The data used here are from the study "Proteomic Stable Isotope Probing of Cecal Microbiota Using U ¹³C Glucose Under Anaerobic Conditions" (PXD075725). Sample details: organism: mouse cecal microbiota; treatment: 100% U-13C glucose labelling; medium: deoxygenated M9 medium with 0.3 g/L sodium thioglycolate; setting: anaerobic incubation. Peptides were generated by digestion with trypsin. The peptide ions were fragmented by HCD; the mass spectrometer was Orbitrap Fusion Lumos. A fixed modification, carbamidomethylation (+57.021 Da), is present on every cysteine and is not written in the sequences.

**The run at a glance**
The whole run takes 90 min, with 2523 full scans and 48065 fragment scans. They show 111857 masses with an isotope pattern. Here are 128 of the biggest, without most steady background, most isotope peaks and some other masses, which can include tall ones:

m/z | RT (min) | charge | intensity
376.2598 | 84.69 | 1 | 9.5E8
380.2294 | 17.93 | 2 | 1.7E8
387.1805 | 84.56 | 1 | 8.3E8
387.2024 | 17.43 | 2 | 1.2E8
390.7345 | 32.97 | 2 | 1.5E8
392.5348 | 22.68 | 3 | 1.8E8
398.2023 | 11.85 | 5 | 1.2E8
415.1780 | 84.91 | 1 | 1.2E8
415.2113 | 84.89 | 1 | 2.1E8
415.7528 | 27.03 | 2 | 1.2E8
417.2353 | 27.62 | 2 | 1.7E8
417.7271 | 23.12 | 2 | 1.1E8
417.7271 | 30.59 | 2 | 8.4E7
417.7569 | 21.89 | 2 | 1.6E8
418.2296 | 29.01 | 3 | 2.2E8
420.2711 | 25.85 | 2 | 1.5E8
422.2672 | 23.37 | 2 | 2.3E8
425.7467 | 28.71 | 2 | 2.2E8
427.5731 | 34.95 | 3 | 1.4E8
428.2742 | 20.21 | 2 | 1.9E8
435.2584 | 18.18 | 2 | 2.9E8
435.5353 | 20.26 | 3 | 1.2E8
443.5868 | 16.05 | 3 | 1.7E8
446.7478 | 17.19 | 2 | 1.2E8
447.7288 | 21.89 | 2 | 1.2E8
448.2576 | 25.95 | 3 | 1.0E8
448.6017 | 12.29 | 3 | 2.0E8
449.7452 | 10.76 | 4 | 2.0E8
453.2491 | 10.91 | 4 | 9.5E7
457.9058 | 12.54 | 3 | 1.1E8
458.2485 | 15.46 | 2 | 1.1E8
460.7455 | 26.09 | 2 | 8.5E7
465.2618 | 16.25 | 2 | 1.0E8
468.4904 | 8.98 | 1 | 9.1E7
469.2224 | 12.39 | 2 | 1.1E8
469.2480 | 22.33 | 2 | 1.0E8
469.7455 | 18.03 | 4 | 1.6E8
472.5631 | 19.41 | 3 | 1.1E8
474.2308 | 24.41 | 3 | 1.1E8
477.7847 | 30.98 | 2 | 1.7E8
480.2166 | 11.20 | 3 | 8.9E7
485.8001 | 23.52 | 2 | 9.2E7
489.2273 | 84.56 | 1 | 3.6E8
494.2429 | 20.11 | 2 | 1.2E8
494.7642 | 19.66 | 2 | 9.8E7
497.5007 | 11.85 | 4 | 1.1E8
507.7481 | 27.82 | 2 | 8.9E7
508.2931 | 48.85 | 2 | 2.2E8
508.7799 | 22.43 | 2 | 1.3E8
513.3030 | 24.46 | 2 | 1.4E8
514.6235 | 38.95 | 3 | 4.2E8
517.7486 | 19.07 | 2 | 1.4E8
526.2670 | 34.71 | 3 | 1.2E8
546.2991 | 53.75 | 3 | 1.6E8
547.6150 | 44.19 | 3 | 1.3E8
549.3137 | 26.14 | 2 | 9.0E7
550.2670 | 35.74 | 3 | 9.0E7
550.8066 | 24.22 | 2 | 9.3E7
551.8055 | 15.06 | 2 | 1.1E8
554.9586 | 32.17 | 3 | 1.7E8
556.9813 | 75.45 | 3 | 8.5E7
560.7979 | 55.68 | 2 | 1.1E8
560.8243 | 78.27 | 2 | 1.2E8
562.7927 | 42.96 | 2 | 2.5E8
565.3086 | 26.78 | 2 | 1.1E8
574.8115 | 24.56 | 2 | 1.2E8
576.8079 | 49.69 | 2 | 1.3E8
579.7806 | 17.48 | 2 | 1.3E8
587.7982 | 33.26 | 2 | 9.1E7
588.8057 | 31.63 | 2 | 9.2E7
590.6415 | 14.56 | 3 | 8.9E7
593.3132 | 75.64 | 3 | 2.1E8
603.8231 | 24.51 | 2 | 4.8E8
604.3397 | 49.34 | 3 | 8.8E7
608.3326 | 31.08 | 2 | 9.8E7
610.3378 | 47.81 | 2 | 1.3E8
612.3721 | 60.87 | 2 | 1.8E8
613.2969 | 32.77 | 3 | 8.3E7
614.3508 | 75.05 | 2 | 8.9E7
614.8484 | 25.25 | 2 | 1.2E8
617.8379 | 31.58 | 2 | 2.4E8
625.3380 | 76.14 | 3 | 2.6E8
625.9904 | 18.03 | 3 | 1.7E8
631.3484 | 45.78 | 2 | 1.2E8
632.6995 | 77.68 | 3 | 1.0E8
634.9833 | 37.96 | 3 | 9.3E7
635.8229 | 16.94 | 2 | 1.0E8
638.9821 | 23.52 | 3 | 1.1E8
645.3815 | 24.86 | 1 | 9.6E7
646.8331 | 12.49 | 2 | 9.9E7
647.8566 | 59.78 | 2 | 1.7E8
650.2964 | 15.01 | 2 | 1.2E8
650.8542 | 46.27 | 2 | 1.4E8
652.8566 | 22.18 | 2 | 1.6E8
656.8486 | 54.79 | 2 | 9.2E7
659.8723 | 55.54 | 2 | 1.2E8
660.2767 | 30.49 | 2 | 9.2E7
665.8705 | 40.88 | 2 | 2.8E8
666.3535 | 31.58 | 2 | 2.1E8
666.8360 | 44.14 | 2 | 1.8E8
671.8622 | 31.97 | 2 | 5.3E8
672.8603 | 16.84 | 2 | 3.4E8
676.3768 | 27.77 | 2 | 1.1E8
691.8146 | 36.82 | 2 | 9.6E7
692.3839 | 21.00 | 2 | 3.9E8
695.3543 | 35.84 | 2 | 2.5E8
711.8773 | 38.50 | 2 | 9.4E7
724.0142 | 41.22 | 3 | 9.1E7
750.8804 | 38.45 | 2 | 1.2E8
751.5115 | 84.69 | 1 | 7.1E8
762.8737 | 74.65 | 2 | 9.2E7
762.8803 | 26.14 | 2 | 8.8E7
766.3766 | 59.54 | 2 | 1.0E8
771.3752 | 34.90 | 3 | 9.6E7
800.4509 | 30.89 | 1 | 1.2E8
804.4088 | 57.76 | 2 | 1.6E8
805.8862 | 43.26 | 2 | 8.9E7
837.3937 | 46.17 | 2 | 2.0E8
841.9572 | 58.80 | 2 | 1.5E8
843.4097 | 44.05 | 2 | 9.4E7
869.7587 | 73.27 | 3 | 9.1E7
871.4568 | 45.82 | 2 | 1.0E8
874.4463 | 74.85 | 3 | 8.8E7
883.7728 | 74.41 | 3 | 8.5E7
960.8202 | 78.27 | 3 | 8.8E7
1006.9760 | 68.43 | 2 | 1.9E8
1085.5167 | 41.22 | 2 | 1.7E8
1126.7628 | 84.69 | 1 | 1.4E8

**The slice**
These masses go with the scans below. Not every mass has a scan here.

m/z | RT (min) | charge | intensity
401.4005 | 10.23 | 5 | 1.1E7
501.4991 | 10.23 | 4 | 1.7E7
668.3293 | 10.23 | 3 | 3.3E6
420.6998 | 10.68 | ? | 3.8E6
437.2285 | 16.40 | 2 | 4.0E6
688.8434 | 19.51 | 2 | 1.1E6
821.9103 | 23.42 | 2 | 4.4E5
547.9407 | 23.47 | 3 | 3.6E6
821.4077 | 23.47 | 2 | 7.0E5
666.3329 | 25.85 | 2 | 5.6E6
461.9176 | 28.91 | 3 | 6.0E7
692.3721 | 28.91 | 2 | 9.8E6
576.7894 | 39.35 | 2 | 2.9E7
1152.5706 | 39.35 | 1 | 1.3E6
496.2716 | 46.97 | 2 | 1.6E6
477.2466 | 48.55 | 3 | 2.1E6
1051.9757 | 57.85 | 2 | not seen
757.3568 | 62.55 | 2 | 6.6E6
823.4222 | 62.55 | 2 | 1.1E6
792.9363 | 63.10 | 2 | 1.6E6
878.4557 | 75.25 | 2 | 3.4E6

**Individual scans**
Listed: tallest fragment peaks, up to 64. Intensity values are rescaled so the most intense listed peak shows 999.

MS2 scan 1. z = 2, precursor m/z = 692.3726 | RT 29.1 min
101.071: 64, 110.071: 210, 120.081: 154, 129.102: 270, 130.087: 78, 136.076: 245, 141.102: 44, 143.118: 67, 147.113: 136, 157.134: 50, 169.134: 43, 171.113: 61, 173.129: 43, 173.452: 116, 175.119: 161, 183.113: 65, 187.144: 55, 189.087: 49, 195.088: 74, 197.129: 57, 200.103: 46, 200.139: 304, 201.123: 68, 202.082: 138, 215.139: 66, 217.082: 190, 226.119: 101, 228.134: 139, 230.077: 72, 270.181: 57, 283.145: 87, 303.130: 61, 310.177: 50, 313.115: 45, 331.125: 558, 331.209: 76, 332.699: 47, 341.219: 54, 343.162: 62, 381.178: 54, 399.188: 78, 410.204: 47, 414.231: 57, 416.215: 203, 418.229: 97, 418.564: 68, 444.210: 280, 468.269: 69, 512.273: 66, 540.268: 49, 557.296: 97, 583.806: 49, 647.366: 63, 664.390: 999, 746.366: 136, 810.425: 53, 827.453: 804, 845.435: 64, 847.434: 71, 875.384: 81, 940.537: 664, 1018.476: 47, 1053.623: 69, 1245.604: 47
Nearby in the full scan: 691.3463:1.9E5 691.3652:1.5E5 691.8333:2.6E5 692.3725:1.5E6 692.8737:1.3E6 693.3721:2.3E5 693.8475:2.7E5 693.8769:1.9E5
Fragment assignments: 110.07 -> imm H; 136.08 -> imm Y; 169.13 -> PV-CO internal; 175.12 -> y_1; 189.09 -> a_2; 195.09 -> HG internal; 197.13 -> PV internal; 200.14 -> NI-CO internal; 202.08 -> DN-CO internal; 217.08 -> b_2; 228.13 -> NI internal; 230.08 -> DN internal; 303.13 -> a_3; 313.12 -> b_3-H2O; 331.13 -> b_3; 331.21 -> y_3; 332.70 -> y_6++; 341.22 -> NIL internal; 343.16 -> DNI internal; 414.23 -> y_7++; 416.22 -> a_4; 444.21 -> b_4; 468.27 -> y_4; 540.27 -> b_5-NH3; 557.30 -> b_5; 647.37 -> y_6-NH3; 664.39 -> y_6; 810.43 -> y_7-NH3; 827.45 -> y_7; 940.54 -> y_8; 1053.62 -> y_9
Proposed sequence: TDNILYPVHGVR (confidence 99%)

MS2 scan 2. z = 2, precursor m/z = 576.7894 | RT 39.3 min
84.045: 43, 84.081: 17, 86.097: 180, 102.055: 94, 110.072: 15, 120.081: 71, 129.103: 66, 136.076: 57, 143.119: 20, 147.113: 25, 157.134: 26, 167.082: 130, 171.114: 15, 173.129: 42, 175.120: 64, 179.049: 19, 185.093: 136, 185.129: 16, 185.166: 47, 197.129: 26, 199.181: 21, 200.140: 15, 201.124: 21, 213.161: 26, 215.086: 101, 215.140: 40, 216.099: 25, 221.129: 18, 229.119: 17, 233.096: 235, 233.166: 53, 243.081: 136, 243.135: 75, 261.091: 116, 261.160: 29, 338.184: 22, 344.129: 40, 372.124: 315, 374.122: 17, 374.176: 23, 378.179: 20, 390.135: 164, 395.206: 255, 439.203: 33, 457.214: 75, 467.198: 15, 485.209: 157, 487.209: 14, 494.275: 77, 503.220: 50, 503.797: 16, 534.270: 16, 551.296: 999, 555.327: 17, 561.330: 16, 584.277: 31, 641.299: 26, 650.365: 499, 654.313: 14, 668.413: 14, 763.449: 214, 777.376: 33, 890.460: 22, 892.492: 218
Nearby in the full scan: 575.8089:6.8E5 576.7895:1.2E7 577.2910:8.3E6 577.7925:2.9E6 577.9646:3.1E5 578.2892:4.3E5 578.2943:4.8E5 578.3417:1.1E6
Fragment assignments: 84.05 -> imm E-H2O; 86.10 -> imm L/I; 102.06 -> a_1; 136.08 -> imm Y; 175.12 -> y_1; 185.17 -> LV-CO internal; 213.16 -> LV internal; 215.14 -> EL-CO internal; 233.10 -> a_2; 243.08 -> b_2-H2O; 243.14 -> EL internal; 261.09 -> b_2; 338.18 -> y_2; 372.12 -> b_3-H2O; 374.18 -> MEL internal; 378.18 -> y_3-NH3; 390.14 -> b_3; 395.21 -> y_3; 485.21 -> b_4-H2O; 494.28 -> y_4; 503.22 -> b_4; 534.27 -> y_5-NH3; 551.30 -> y_5; 584.28 -> b_5-H2O; 641.30 -> b_6-H2O; 650.37 -> y_6; 763.45 -> y_7; 892.49 -> y_8
Proposed sequence: EMELVGVGYR (confidence 99%)

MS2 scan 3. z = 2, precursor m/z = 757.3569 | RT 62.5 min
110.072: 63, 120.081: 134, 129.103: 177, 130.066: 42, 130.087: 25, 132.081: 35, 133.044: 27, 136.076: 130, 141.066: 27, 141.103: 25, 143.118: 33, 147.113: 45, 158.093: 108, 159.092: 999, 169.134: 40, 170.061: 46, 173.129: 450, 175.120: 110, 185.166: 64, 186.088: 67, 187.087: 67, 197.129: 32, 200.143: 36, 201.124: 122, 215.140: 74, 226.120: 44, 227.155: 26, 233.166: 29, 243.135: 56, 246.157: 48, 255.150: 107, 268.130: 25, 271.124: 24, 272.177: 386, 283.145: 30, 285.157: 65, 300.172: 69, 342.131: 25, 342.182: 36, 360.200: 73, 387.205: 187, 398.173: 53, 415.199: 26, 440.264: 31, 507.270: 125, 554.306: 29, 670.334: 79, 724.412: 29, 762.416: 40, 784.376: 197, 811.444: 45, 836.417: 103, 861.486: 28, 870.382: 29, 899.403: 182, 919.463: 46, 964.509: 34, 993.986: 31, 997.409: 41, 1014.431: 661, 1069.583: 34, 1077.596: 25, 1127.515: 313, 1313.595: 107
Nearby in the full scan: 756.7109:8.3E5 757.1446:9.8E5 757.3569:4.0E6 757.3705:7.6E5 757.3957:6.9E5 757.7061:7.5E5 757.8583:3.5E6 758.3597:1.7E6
Fragment assignments: 120.08 -> imm F; 136.08 -> imm Y; 158.09 -> y_1-NH3; 159.09 -> imm W; 173.13 -> a_2; 175.12 -> y_1; 186.09 -> NA internal; 201.12 -> b_2; 246.16 -> y_2; 272.18 -> IW-CO internal; 300.17 -> IW internal; 360.20 -> y_3; 387.21 -> b_3; 415.20 -> WID internal; 507.27 -> y_4; 670.33 -> y_5; 784.38 -> y_6; 899.40 -> y_7; 997.41 -> y_8-NH3; 1014.43 -> y_8; 1127.52 -> y_9; 1313.60 -> y_10
Proposed sequence: SIWIDDNYFNAR (confidence 99%)
Likely co-fragmented peptide: VLQGERPM[Oxidation]AADDKLLGEFNLSGINPAPR [z=4] - 440.26 -> y_4; 554.31 -> y_5; 724.41 -> y_7; 811.44 -> y_8

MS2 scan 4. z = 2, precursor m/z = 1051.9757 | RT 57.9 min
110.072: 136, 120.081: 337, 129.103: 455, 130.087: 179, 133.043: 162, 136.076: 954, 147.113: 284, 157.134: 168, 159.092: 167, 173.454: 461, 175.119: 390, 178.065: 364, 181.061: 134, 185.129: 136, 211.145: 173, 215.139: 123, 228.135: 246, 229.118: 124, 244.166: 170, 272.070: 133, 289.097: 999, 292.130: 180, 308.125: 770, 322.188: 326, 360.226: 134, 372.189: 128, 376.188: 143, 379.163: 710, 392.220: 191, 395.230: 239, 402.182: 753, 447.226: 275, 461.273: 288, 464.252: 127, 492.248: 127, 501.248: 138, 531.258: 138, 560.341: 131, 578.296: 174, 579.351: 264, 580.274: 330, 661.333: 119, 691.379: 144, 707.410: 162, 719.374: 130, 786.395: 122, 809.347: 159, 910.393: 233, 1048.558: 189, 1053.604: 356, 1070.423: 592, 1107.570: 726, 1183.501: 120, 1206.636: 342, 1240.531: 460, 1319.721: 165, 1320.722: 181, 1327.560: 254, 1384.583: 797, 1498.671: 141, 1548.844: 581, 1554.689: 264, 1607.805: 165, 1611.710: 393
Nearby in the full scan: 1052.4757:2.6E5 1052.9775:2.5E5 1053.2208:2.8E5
Fragment assignments: 120.08 -> imm F; 133.04 -> imm C(cam); 136.08 -> imm Y; 157.13 -> AL-CO internal; 175.12 -> y_1; 185.13 -> AL internal; 228.14 -> LGG internal; 292.13 -> GYA internal; 308.13 -> b_3; 322.19 -> y_2; 379.16 -> b_4; 464.25 -> a_5; 492.25 -> b_5; 531.26 -> b_6-H2O; 580.27 -> y_4; 691.38 -> a_8; 719.37 -> b_8; 809.35 -> y_6; 910.39 -> y_7; 1070.42 -> y_8; 1183.50 -> y_9; 1240.53 -> y_10; 1327.56 -> y_11; 1384.58 -> y_12; 1554.69 -> y_14; 1611.71 -> y_15
Proposed sequence: SGYALGGLGSGICTNDEEFR (confidence 99%)

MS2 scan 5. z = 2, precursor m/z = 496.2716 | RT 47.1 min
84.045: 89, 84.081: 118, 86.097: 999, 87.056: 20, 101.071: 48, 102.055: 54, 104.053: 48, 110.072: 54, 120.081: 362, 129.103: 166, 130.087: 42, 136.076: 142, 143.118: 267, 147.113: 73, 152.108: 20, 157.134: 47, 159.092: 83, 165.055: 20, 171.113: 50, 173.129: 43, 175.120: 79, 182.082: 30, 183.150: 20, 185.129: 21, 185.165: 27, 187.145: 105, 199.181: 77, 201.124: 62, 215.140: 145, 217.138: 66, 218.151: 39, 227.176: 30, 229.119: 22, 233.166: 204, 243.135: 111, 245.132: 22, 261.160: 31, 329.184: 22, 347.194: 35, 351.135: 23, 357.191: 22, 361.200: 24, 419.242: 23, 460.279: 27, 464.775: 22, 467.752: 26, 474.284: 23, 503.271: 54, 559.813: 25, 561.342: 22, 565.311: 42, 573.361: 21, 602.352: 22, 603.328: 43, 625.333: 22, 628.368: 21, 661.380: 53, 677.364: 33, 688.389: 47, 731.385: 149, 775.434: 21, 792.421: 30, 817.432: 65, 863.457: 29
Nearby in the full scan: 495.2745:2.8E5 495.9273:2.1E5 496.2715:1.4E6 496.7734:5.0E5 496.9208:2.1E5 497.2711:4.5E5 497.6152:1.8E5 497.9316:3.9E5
Fragment assignments: 84.05 -> imm E-H2O; 86.10 -> imm L/I; 101.07 -> imm Q; 102.06 -> imm E; 120.08 -> imm F; 159.09 -> imm W; 175.12 -> y_1; 215.14 -> EL-CO internal; 233.17 -> a_2; 243.14 -> EL internal; 261.16 -> b_2; 357.19 -> y_5-H2O++; 361.20 -> y_2; 474.28 -> y_3; 603.33 -> y_4; 731.39 -> y_5; 817.43 -> b_6
Proposed sequence: FIQELWR (confidence 55%)

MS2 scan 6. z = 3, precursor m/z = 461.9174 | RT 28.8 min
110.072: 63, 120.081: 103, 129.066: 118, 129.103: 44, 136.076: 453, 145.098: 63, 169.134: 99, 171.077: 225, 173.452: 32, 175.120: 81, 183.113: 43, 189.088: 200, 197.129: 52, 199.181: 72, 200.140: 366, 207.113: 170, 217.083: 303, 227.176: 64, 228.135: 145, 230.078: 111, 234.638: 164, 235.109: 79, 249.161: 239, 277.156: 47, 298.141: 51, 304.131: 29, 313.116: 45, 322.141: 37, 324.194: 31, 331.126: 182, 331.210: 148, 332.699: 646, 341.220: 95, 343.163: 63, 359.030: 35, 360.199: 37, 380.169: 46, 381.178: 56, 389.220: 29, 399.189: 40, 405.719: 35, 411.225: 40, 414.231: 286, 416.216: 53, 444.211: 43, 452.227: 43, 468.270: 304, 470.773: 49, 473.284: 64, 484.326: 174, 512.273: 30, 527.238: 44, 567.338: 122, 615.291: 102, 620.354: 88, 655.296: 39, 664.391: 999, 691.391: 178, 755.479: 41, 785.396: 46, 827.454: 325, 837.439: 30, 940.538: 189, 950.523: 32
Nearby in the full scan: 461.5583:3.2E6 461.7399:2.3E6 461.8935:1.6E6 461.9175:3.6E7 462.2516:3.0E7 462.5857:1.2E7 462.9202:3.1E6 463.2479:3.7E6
The same neutral mass as scan 1, at another charge and at about the same time. The peaks in common include scan 1's y_1, y_3, y_4, y_6, y_6++, y_7, y_7++ and y_8.
Fragment assignments: 110.07 -> imm H; 136.08 -> imm Y; 169.13 -> PV-CO internal; 175.12 -> y_1; 189.09 -> a_2; 197.13 -> PV internal; 199.18 -> IL-CO internal; 200.14 -> NI-CO internal; 217.08 -> b_2; 227.18 -> IL internal; 228.14 -> NI internal; 230.08 -> DN internal; 234.64 -> y_4++; 249.16 -> LY-CO internal; 277.16 -> LY internal; 313.12 -> b_3-H2O; 331.13 -> b_3; 331.21 -> y_3; 332.70 -> y_6++; 341.22 -> NIL internal; 343.16 -> DNI internal; 405.72 -> y_7-NH3++; 414.23 -> y_7++; 416.22 -> a_4; 444.21 -> b_4; 468.27 -> y_4; 470.77 -> y_8++; 567.34 -> y_5; 664.39 -> y_6; 827.45 -> y_7; 940.54 -> y_8
Proposed sequence: TDNILYPVHGVR (confidence 99%)

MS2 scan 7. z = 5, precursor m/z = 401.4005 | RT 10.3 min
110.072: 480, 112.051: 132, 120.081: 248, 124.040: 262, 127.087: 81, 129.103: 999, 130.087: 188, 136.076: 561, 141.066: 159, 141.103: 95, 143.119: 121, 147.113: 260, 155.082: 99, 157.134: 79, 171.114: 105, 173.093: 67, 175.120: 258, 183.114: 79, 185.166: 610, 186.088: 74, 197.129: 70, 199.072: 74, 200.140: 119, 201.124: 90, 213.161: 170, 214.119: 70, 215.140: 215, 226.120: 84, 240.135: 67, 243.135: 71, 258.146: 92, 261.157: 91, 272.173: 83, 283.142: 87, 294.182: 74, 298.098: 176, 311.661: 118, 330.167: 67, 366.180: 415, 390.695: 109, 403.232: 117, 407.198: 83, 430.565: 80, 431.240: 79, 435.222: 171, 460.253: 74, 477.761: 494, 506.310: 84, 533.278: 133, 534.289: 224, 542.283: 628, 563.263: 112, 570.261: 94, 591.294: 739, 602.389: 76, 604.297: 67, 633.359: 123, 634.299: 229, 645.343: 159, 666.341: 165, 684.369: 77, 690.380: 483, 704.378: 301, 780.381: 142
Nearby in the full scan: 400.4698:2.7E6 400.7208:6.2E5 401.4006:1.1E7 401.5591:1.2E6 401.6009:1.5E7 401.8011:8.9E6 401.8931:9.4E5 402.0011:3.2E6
Fragment assignments: 110.07 -> imm H; 120.08 -> imm F; 129.10 -> y_1-H2O; 130.09 -> y_1-NH3; 141.07 -> b_2-CH4SO; 147.11 -> y_1; 240.14 -> b_3-CH4SO; 294.18 -> y_2; 390.70 -> y_6++; 430.57 -> y_11+++; 431.24 -> y_3; 645.34 -> y_11++; 780.38 -> y_6
Proposed sequence: GM[Oxidation]VICHPGQVKPHDHFK (confidence 85%)

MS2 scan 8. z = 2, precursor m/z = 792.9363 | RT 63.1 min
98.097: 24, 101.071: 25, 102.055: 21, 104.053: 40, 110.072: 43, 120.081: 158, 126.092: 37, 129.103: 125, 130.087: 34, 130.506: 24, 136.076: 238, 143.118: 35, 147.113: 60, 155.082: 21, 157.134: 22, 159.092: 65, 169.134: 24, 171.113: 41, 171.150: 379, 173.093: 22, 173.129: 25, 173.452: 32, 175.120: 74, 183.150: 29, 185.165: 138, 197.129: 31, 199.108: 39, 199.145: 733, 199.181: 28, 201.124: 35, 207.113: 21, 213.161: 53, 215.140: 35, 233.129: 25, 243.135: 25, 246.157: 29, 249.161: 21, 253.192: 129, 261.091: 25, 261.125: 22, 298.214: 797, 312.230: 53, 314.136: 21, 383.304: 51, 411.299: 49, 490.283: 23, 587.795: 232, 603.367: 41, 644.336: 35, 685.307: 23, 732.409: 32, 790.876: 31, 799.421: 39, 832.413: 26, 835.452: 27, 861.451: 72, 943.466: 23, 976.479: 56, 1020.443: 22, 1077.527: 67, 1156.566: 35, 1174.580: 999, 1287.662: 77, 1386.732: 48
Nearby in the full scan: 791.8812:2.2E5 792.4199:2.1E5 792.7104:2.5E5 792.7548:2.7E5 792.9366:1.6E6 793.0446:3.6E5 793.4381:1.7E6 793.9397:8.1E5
Fragment assignments: 102.06 -> imm E; 104.05 -> imm M; 171.11 -> PT-CO internal; 171.15 -> a_2; 175.12 -> y_1; 185.17 -> VI-CO internal; 199.11 -> PT internal; 199.15 -> b_2; 213.16 -> VI internal; 215.14 -> EL-CO internal; 243.14 -> EL internal; 246.16 -> y_2; 298.21 -> b_3; 312.23 -> VVI internal; 314.14 -> PTD internal; 383.30 -> a_4; 411.30 -> b_4; 490.28 -> y_4; 587.80 -> y_10++; 603.37 -> y_5; 644.34 -> y_11++; 685.31 -> PTDEEL internal; 732.41 -> y_6; 835.45 -> b_8-H2O; 861.45 -> y_7; 976.48 -> y_8; 1077.53 -> y_9; 1156.57 -> y_10-H2O; 1174.58 -> y_10; 1287.66 -> y_11; 1386.73 -> y_12
Proposed sequence: VVVIPTDEELMIAR (confidence 99%)

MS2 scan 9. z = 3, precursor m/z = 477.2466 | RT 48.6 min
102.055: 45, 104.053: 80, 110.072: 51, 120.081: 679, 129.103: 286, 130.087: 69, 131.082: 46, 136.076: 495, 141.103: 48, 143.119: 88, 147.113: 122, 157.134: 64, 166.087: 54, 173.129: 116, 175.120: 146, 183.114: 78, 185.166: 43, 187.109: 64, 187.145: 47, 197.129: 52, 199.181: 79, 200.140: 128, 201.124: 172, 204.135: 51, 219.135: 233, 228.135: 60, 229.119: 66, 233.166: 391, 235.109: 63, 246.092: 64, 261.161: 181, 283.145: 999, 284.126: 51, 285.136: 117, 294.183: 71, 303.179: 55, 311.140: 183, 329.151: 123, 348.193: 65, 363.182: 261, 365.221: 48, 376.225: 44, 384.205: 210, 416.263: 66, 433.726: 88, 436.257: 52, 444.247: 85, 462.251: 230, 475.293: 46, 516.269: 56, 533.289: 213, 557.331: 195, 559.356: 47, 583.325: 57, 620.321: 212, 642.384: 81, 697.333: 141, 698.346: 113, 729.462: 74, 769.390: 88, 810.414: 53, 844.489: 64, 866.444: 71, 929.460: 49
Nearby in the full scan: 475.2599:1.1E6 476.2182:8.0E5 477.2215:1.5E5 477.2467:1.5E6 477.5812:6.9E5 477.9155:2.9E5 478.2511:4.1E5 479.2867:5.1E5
Fragment assignments: 104.05 -> imm M; 110.07 -> imm H; 120.08 -> imm F; 175.12 -> y_1; 228.14 -> AVG internal; 285.14 -> b_2; 363.18 -> y_3; 384.21 -> b_3; 462.25 -> y_4; 533.29 -> y_5; 620.32 -> y_6; 697.33 -> b_6; 810.41 -> b_7
Proposed sequence: FHVPTDLSAVGMR (confidence 99%)

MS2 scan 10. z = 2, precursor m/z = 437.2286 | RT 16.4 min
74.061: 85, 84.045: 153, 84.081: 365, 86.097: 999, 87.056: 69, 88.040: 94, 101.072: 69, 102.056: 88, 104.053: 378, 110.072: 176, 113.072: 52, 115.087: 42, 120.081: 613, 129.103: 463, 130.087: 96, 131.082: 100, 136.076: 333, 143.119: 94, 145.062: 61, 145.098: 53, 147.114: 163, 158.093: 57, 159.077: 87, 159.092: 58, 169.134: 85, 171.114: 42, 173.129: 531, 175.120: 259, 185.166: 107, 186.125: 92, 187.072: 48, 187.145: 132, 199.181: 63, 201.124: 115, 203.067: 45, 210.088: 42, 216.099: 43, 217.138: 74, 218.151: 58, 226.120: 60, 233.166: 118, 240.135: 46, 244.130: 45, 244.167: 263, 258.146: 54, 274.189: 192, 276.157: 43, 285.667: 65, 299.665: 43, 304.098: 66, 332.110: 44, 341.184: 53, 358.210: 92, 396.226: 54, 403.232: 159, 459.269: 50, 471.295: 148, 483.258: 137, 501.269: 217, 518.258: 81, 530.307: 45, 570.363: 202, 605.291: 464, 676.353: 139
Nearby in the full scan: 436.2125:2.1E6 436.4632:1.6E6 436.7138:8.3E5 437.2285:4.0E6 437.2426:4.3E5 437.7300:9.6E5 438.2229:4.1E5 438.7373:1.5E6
Fragment assignments: 84.08 -> imm K-NH3; 86.10 -> imm L/I; 87.06 -> imm N; 88.04 -> a_1; 104.05 -> imm M; 129.10 -> y_1-H2O; 130.09 -> y_1-NH3; 145.06 -> a_2; 147.11 -> y_1; 244.17 -> y_2; 304.10 -> b_3; 341.18 -> y_3-NH3; 358.21 -> y_3; 471.30 -> y_4; 570.36 -> y_5
Proposed sequence: DGMVINPK (confidence 90%)

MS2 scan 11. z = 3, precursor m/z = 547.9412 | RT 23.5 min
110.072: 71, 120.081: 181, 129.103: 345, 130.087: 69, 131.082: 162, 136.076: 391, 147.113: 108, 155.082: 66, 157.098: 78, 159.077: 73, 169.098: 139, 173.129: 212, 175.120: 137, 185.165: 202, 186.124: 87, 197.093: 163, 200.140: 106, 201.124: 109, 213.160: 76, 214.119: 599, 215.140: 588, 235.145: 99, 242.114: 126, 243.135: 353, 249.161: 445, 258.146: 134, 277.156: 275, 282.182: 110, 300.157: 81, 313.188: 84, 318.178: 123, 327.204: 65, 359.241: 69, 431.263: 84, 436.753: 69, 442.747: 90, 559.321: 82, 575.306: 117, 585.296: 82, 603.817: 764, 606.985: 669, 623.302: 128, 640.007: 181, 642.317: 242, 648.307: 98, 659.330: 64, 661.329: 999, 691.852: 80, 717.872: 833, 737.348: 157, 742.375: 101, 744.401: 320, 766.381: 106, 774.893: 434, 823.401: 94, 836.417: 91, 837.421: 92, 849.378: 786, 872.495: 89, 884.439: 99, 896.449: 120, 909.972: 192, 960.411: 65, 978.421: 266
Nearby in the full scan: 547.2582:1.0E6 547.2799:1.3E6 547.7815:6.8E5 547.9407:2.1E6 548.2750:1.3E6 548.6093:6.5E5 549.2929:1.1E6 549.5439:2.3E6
Fragment assignments: 131.08 -> a_2; 136.08 -> imm Y; 159.08 -> b_2; 175.12 -> y_1; 242.11 -> b_3-H2O; 585.30 -> y_10++; 642.32 -> y_11++; 691.85 -> y_12++; 742.38 -> y_13++; 896.45 -> y_7
Proposed sequence: SATVNSSVSDVEKYR (confidence 90%)

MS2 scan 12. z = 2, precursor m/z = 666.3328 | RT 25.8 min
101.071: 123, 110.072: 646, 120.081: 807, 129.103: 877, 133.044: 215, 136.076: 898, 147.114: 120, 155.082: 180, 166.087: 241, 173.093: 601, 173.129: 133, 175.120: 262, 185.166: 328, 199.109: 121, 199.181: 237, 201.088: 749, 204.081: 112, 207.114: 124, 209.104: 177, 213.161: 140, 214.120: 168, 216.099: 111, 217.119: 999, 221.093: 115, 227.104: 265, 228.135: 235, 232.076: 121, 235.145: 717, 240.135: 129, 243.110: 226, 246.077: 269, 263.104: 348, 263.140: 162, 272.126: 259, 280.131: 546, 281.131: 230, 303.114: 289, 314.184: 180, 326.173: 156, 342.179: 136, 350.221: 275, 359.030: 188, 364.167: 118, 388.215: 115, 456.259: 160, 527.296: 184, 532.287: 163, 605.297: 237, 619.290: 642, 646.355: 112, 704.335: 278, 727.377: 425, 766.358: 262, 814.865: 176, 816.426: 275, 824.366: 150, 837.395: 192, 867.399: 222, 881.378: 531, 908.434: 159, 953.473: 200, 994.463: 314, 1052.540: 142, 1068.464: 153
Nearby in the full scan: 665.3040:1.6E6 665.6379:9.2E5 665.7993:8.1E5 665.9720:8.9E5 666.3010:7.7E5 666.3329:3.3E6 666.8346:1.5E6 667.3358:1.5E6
Fragment assignments: 101.07 -> imm Q; 120.08 -> imm F; 166.09 -> y_1; 173.09 -> a_2; 201.09 -> b_2; 263.10 -> y_2-NH3; 272.13 -> b_3; 280.13 -> y_2; 326.17 -> PEV internal; 605.30 -> y_5; 727.38 -> b_8; 953.47 -> b_10; 1052.54 -> b_11
Proposed sequence: AEAGAQKAPEVNF (confidence 99%)

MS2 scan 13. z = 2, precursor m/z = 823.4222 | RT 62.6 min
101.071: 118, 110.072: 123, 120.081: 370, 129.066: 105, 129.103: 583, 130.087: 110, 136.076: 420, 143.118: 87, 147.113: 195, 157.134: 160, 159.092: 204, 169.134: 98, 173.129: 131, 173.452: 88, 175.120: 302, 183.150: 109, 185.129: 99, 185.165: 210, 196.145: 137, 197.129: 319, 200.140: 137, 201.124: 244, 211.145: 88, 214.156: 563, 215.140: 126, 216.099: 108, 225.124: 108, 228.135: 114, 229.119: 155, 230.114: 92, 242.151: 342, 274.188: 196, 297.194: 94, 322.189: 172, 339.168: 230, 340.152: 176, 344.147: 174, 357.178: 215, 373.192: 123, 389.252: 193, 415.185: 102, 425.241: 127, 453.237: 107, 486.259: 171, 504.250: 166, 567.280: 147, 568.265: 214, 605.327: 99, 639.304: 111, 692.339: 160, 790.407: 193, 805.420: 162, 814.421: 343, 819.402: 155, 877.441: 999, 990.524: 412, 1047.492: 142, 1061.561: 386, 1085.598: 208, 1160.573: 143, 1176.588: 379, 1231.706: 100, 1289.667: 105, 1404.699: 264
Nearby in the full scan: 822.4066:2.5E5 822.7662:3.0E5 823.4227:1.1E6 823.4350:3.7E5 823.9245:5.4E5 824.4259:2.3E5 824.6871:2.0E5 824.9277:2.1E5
Fragment assignments: 101.07 -> a_1; 157.13 -> AI-CO internal; 173.13 -> IS-CO internal; 175.12 -> y_1; 185.13 -> AI internal; 197.13 -> TL-H2O internal; 201.12 -> IS internal; 214.16 -> a_2; 215.14 -> TL internal; 225.12 -> b_2-NH3; 229.12 -> ID internal; 242.15 -> b_2; 339.17 -> b_3-H2O; 340.15 -> b_3-NH3; 344.15 -> DLD internal; 357.18 -> b_3; 389.25 -> y_3; 415.19 -> DLDA internal; 453.24 -> b_4-NH3; 567.28 -> b_5-H2O; 568.27 -> b_5-NH3; 605.33 -> y_5; 639.30 -> b_6-NH3; 790.41 -> y_7; 814.42 -> p-H2O++; 877.44 -> y_8; 990.52 -> y_9; 1061.56 -> y_10; 1176.59 -> y_11; 1289.67 -> y_12; 1404.70 -> y_13
Proposed sequence: QIDLDAISNATDTLR (confidence 99%)

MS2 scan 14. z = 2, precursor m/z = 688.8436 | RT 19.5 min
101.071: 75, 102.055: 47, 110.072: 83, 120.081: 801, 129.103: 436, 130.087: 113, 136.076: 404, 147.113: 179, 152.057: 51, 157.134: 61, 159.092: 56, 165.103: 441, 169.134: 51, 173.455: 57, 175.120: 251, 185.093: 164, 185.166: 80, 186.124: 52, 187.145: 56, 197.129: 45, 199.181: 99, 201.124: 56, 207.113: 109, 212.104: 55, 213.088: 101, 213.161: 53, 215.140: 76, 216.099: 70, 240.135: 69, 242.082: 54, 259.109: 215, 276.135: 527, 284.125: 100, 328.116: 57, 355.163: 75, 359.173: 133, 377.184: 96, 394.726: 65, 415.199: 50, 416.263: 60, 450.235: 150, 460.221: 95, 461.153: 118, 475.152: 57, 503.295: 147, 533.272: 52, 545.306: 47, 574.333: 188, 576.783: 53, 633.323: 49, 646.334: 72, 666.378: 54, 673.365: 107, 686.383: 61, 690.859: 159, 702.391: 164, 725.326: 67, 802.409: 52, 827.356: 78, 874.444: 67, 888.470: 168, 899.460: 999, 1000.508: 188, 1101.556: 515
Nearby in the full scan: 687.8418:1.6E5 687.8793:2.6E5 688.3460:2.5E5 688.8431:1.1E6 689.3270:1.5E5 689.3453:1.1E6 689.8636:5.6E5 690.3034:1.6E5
Fragment assignments: 101.07 -> imm Q; 102.06 -> imm E; 120.08 -> imm F; 175.12 -> y_1; 259.11 -> b_2-NH3; 276.14 -> b_2; 355.16 -> PEQ internal; 359.17 -> b_3-H2O; 377.18 -> b_3; 416.26 -> y_3; 450.24 -> y_7++; 460.22 -> b_4-H2O; 545.31 -> y_4; 673.37 -> y_5; 802.41 -> y_6; 899.46 -> y_7; 1000.51 -> y_8; 1101.56 -> y_9
Proposed sequence: FQTTPEQEQLR (confidence 99%)

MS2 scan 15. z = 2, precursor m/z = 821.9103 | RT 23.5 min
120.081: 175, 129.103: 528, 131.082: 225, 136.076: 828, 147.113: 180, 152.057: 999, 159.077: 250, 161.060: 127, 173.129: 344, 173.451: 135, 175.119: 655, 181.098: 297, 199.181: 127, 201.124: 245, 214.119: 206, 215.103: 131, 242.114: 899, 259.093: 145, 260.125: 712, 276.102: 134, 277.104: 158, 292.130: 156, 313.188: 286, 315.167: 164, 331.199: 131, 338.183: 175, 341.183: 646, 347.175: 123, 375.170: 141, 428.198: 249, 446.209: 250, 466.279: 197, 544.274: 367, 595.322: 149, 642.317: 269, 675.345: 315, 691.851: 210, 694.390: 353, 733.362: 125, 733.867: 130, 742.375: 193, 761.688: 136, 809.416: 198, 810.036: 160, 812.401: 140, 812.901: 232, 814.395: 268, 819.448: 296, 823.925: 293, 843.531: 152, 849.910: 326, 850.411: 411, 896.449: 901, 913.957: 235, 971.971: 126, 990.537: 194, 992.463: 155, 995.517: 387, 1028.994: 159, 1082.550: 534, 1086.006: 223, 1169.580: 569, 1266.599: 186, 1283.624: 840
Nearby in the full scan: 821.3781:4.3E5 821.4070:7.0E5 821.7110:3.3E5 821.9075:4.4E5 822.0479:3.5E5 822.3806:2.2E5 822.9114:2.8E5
Fragment assignments: 131.08 -> a_2; 136.08 -> imm Y; 159.08 -> b_2; 173.13 -> TV-CO internal; 175.12 -> y_1; 201.12 -> TV internal; 214.12 -> VN internal; 215.10 -> DV internal; 242.11 -> b_3-H2O; 260.13 -> b_3; 315.17 -> TVN internal; 338.18 -> y_2; 341.18 -> b_4-H2O; 466.28 -> y_3; 595.32 -> y_4; 642.32 -> y_11++; 691.85 -> y_12++; 694.39 -> y_5; 733.87 -> y_13-NH3++; 742.38 -> y_13++; 809.42 -> y_6; 812.40 -> p-H2O++; 812.90 -> p-NH3++; 896.45 -> y_7; 995.52 -> y_8; 1082.55 -> y_9; 1169.58 -> y_10; 1266.60 -> y_11-NH3; 1283.62 -> y_11
Proposed sequence: SATVNSSVSDVEKYR isolated at M+1 (confidence 99%)

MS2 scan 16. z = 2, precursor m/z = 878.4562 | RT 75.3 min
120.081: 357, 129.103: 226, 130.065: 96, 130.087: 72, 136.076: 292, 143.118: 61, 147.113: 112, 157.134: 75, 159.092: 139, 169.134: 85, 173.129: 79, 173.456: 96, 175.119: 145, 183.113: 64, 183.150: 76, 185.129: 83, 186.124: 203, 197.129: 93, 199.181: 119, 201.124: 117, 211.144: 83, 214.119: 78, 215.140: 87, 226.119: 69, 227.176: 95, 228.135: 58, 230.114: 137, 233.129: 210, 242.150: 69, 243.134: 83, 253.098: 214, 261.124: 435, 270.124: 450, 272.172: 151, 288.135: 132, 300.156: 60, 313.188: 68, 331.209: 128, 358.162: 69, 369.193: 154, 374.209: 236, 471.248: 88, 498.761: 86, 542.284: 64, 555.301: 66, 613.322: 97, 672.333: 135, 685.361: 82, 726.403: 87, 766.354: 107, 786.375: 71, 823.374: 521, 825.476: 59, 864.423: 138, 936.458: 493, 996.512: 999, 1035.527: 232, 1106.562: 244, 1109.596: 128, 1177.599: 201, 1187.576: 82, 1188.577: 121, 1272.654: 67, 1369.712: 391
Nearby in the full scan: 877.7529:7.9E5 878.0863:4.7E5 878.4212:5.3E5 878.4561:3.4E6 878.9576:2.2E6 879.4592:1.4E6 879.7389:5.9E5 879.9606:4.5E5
Fragment assignments: 136.08 -> imm Y; 159.09 -> imm W; 175.12 -> y_1; 270.12 -> b_2-H2O; 288.14 -> b_2; 331.21 -> y_3; 369.19 -> b_3-H2O; 374.21 -> PYL internal; 498.76 -> y_9++; 555.30 -> y_10++; 672.33 -> y_6; 685.36 -> y_12++; 786.38 -> y_7; 996.51 -> y_9; 1109.60 -> y_10; 1272.65 -> y_11; 1369.71 -> y_12
Proposed sequence: WTVPYLPINPEDVGR (confidence 99%)

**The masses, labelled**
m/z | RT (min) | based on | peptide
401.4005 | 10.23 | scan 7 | GM[Oxidation]VICHPGQVKPHDHFK
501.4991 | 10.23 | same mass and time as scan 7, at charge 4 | GM[Oxidation]VICHPGQVKPHDHFK
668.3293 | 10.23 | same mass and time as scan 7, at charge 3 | GM[Oxidation]VICHPGQVKPHDHFK
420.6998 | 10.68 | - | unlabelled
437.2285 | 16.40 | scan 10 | DGMVINPK
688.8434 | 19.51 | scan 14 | FQTTPEQEQLR
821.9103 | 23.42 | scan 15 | SATVNSSVSDVEKYR isolated at M+1
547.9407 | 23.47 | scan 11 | SATVNSSVSDVEKYR
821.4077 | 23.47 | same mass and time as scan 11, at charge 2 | SATVNSSVSDVEKYR
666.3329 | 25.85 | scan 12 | AEAGAQKAPEVNF
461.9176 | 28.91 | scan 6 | TDNILYPVHGVR
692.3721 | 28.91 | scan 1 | TDNILYPVHGVR
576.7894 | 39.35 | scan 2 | EMELVGVGYR
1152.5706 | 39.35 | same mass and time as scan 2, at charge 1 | EMELVGVGYR
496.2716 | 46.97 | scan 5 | FIQELWR (uncertain)
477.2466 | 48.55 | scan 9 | FHVPTDLSAVGMR
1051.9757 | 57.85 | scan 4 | SGYALGGLGSGICTNDEEFR
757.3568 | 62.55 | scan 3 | SIWIDDNYFNAR
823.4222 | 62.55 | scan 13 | QIDLDAISNATDTLR
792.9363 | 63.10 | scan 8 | VVVIPTDEELMIAR
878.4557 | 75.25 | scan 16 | WTVPYLPINPEDVGR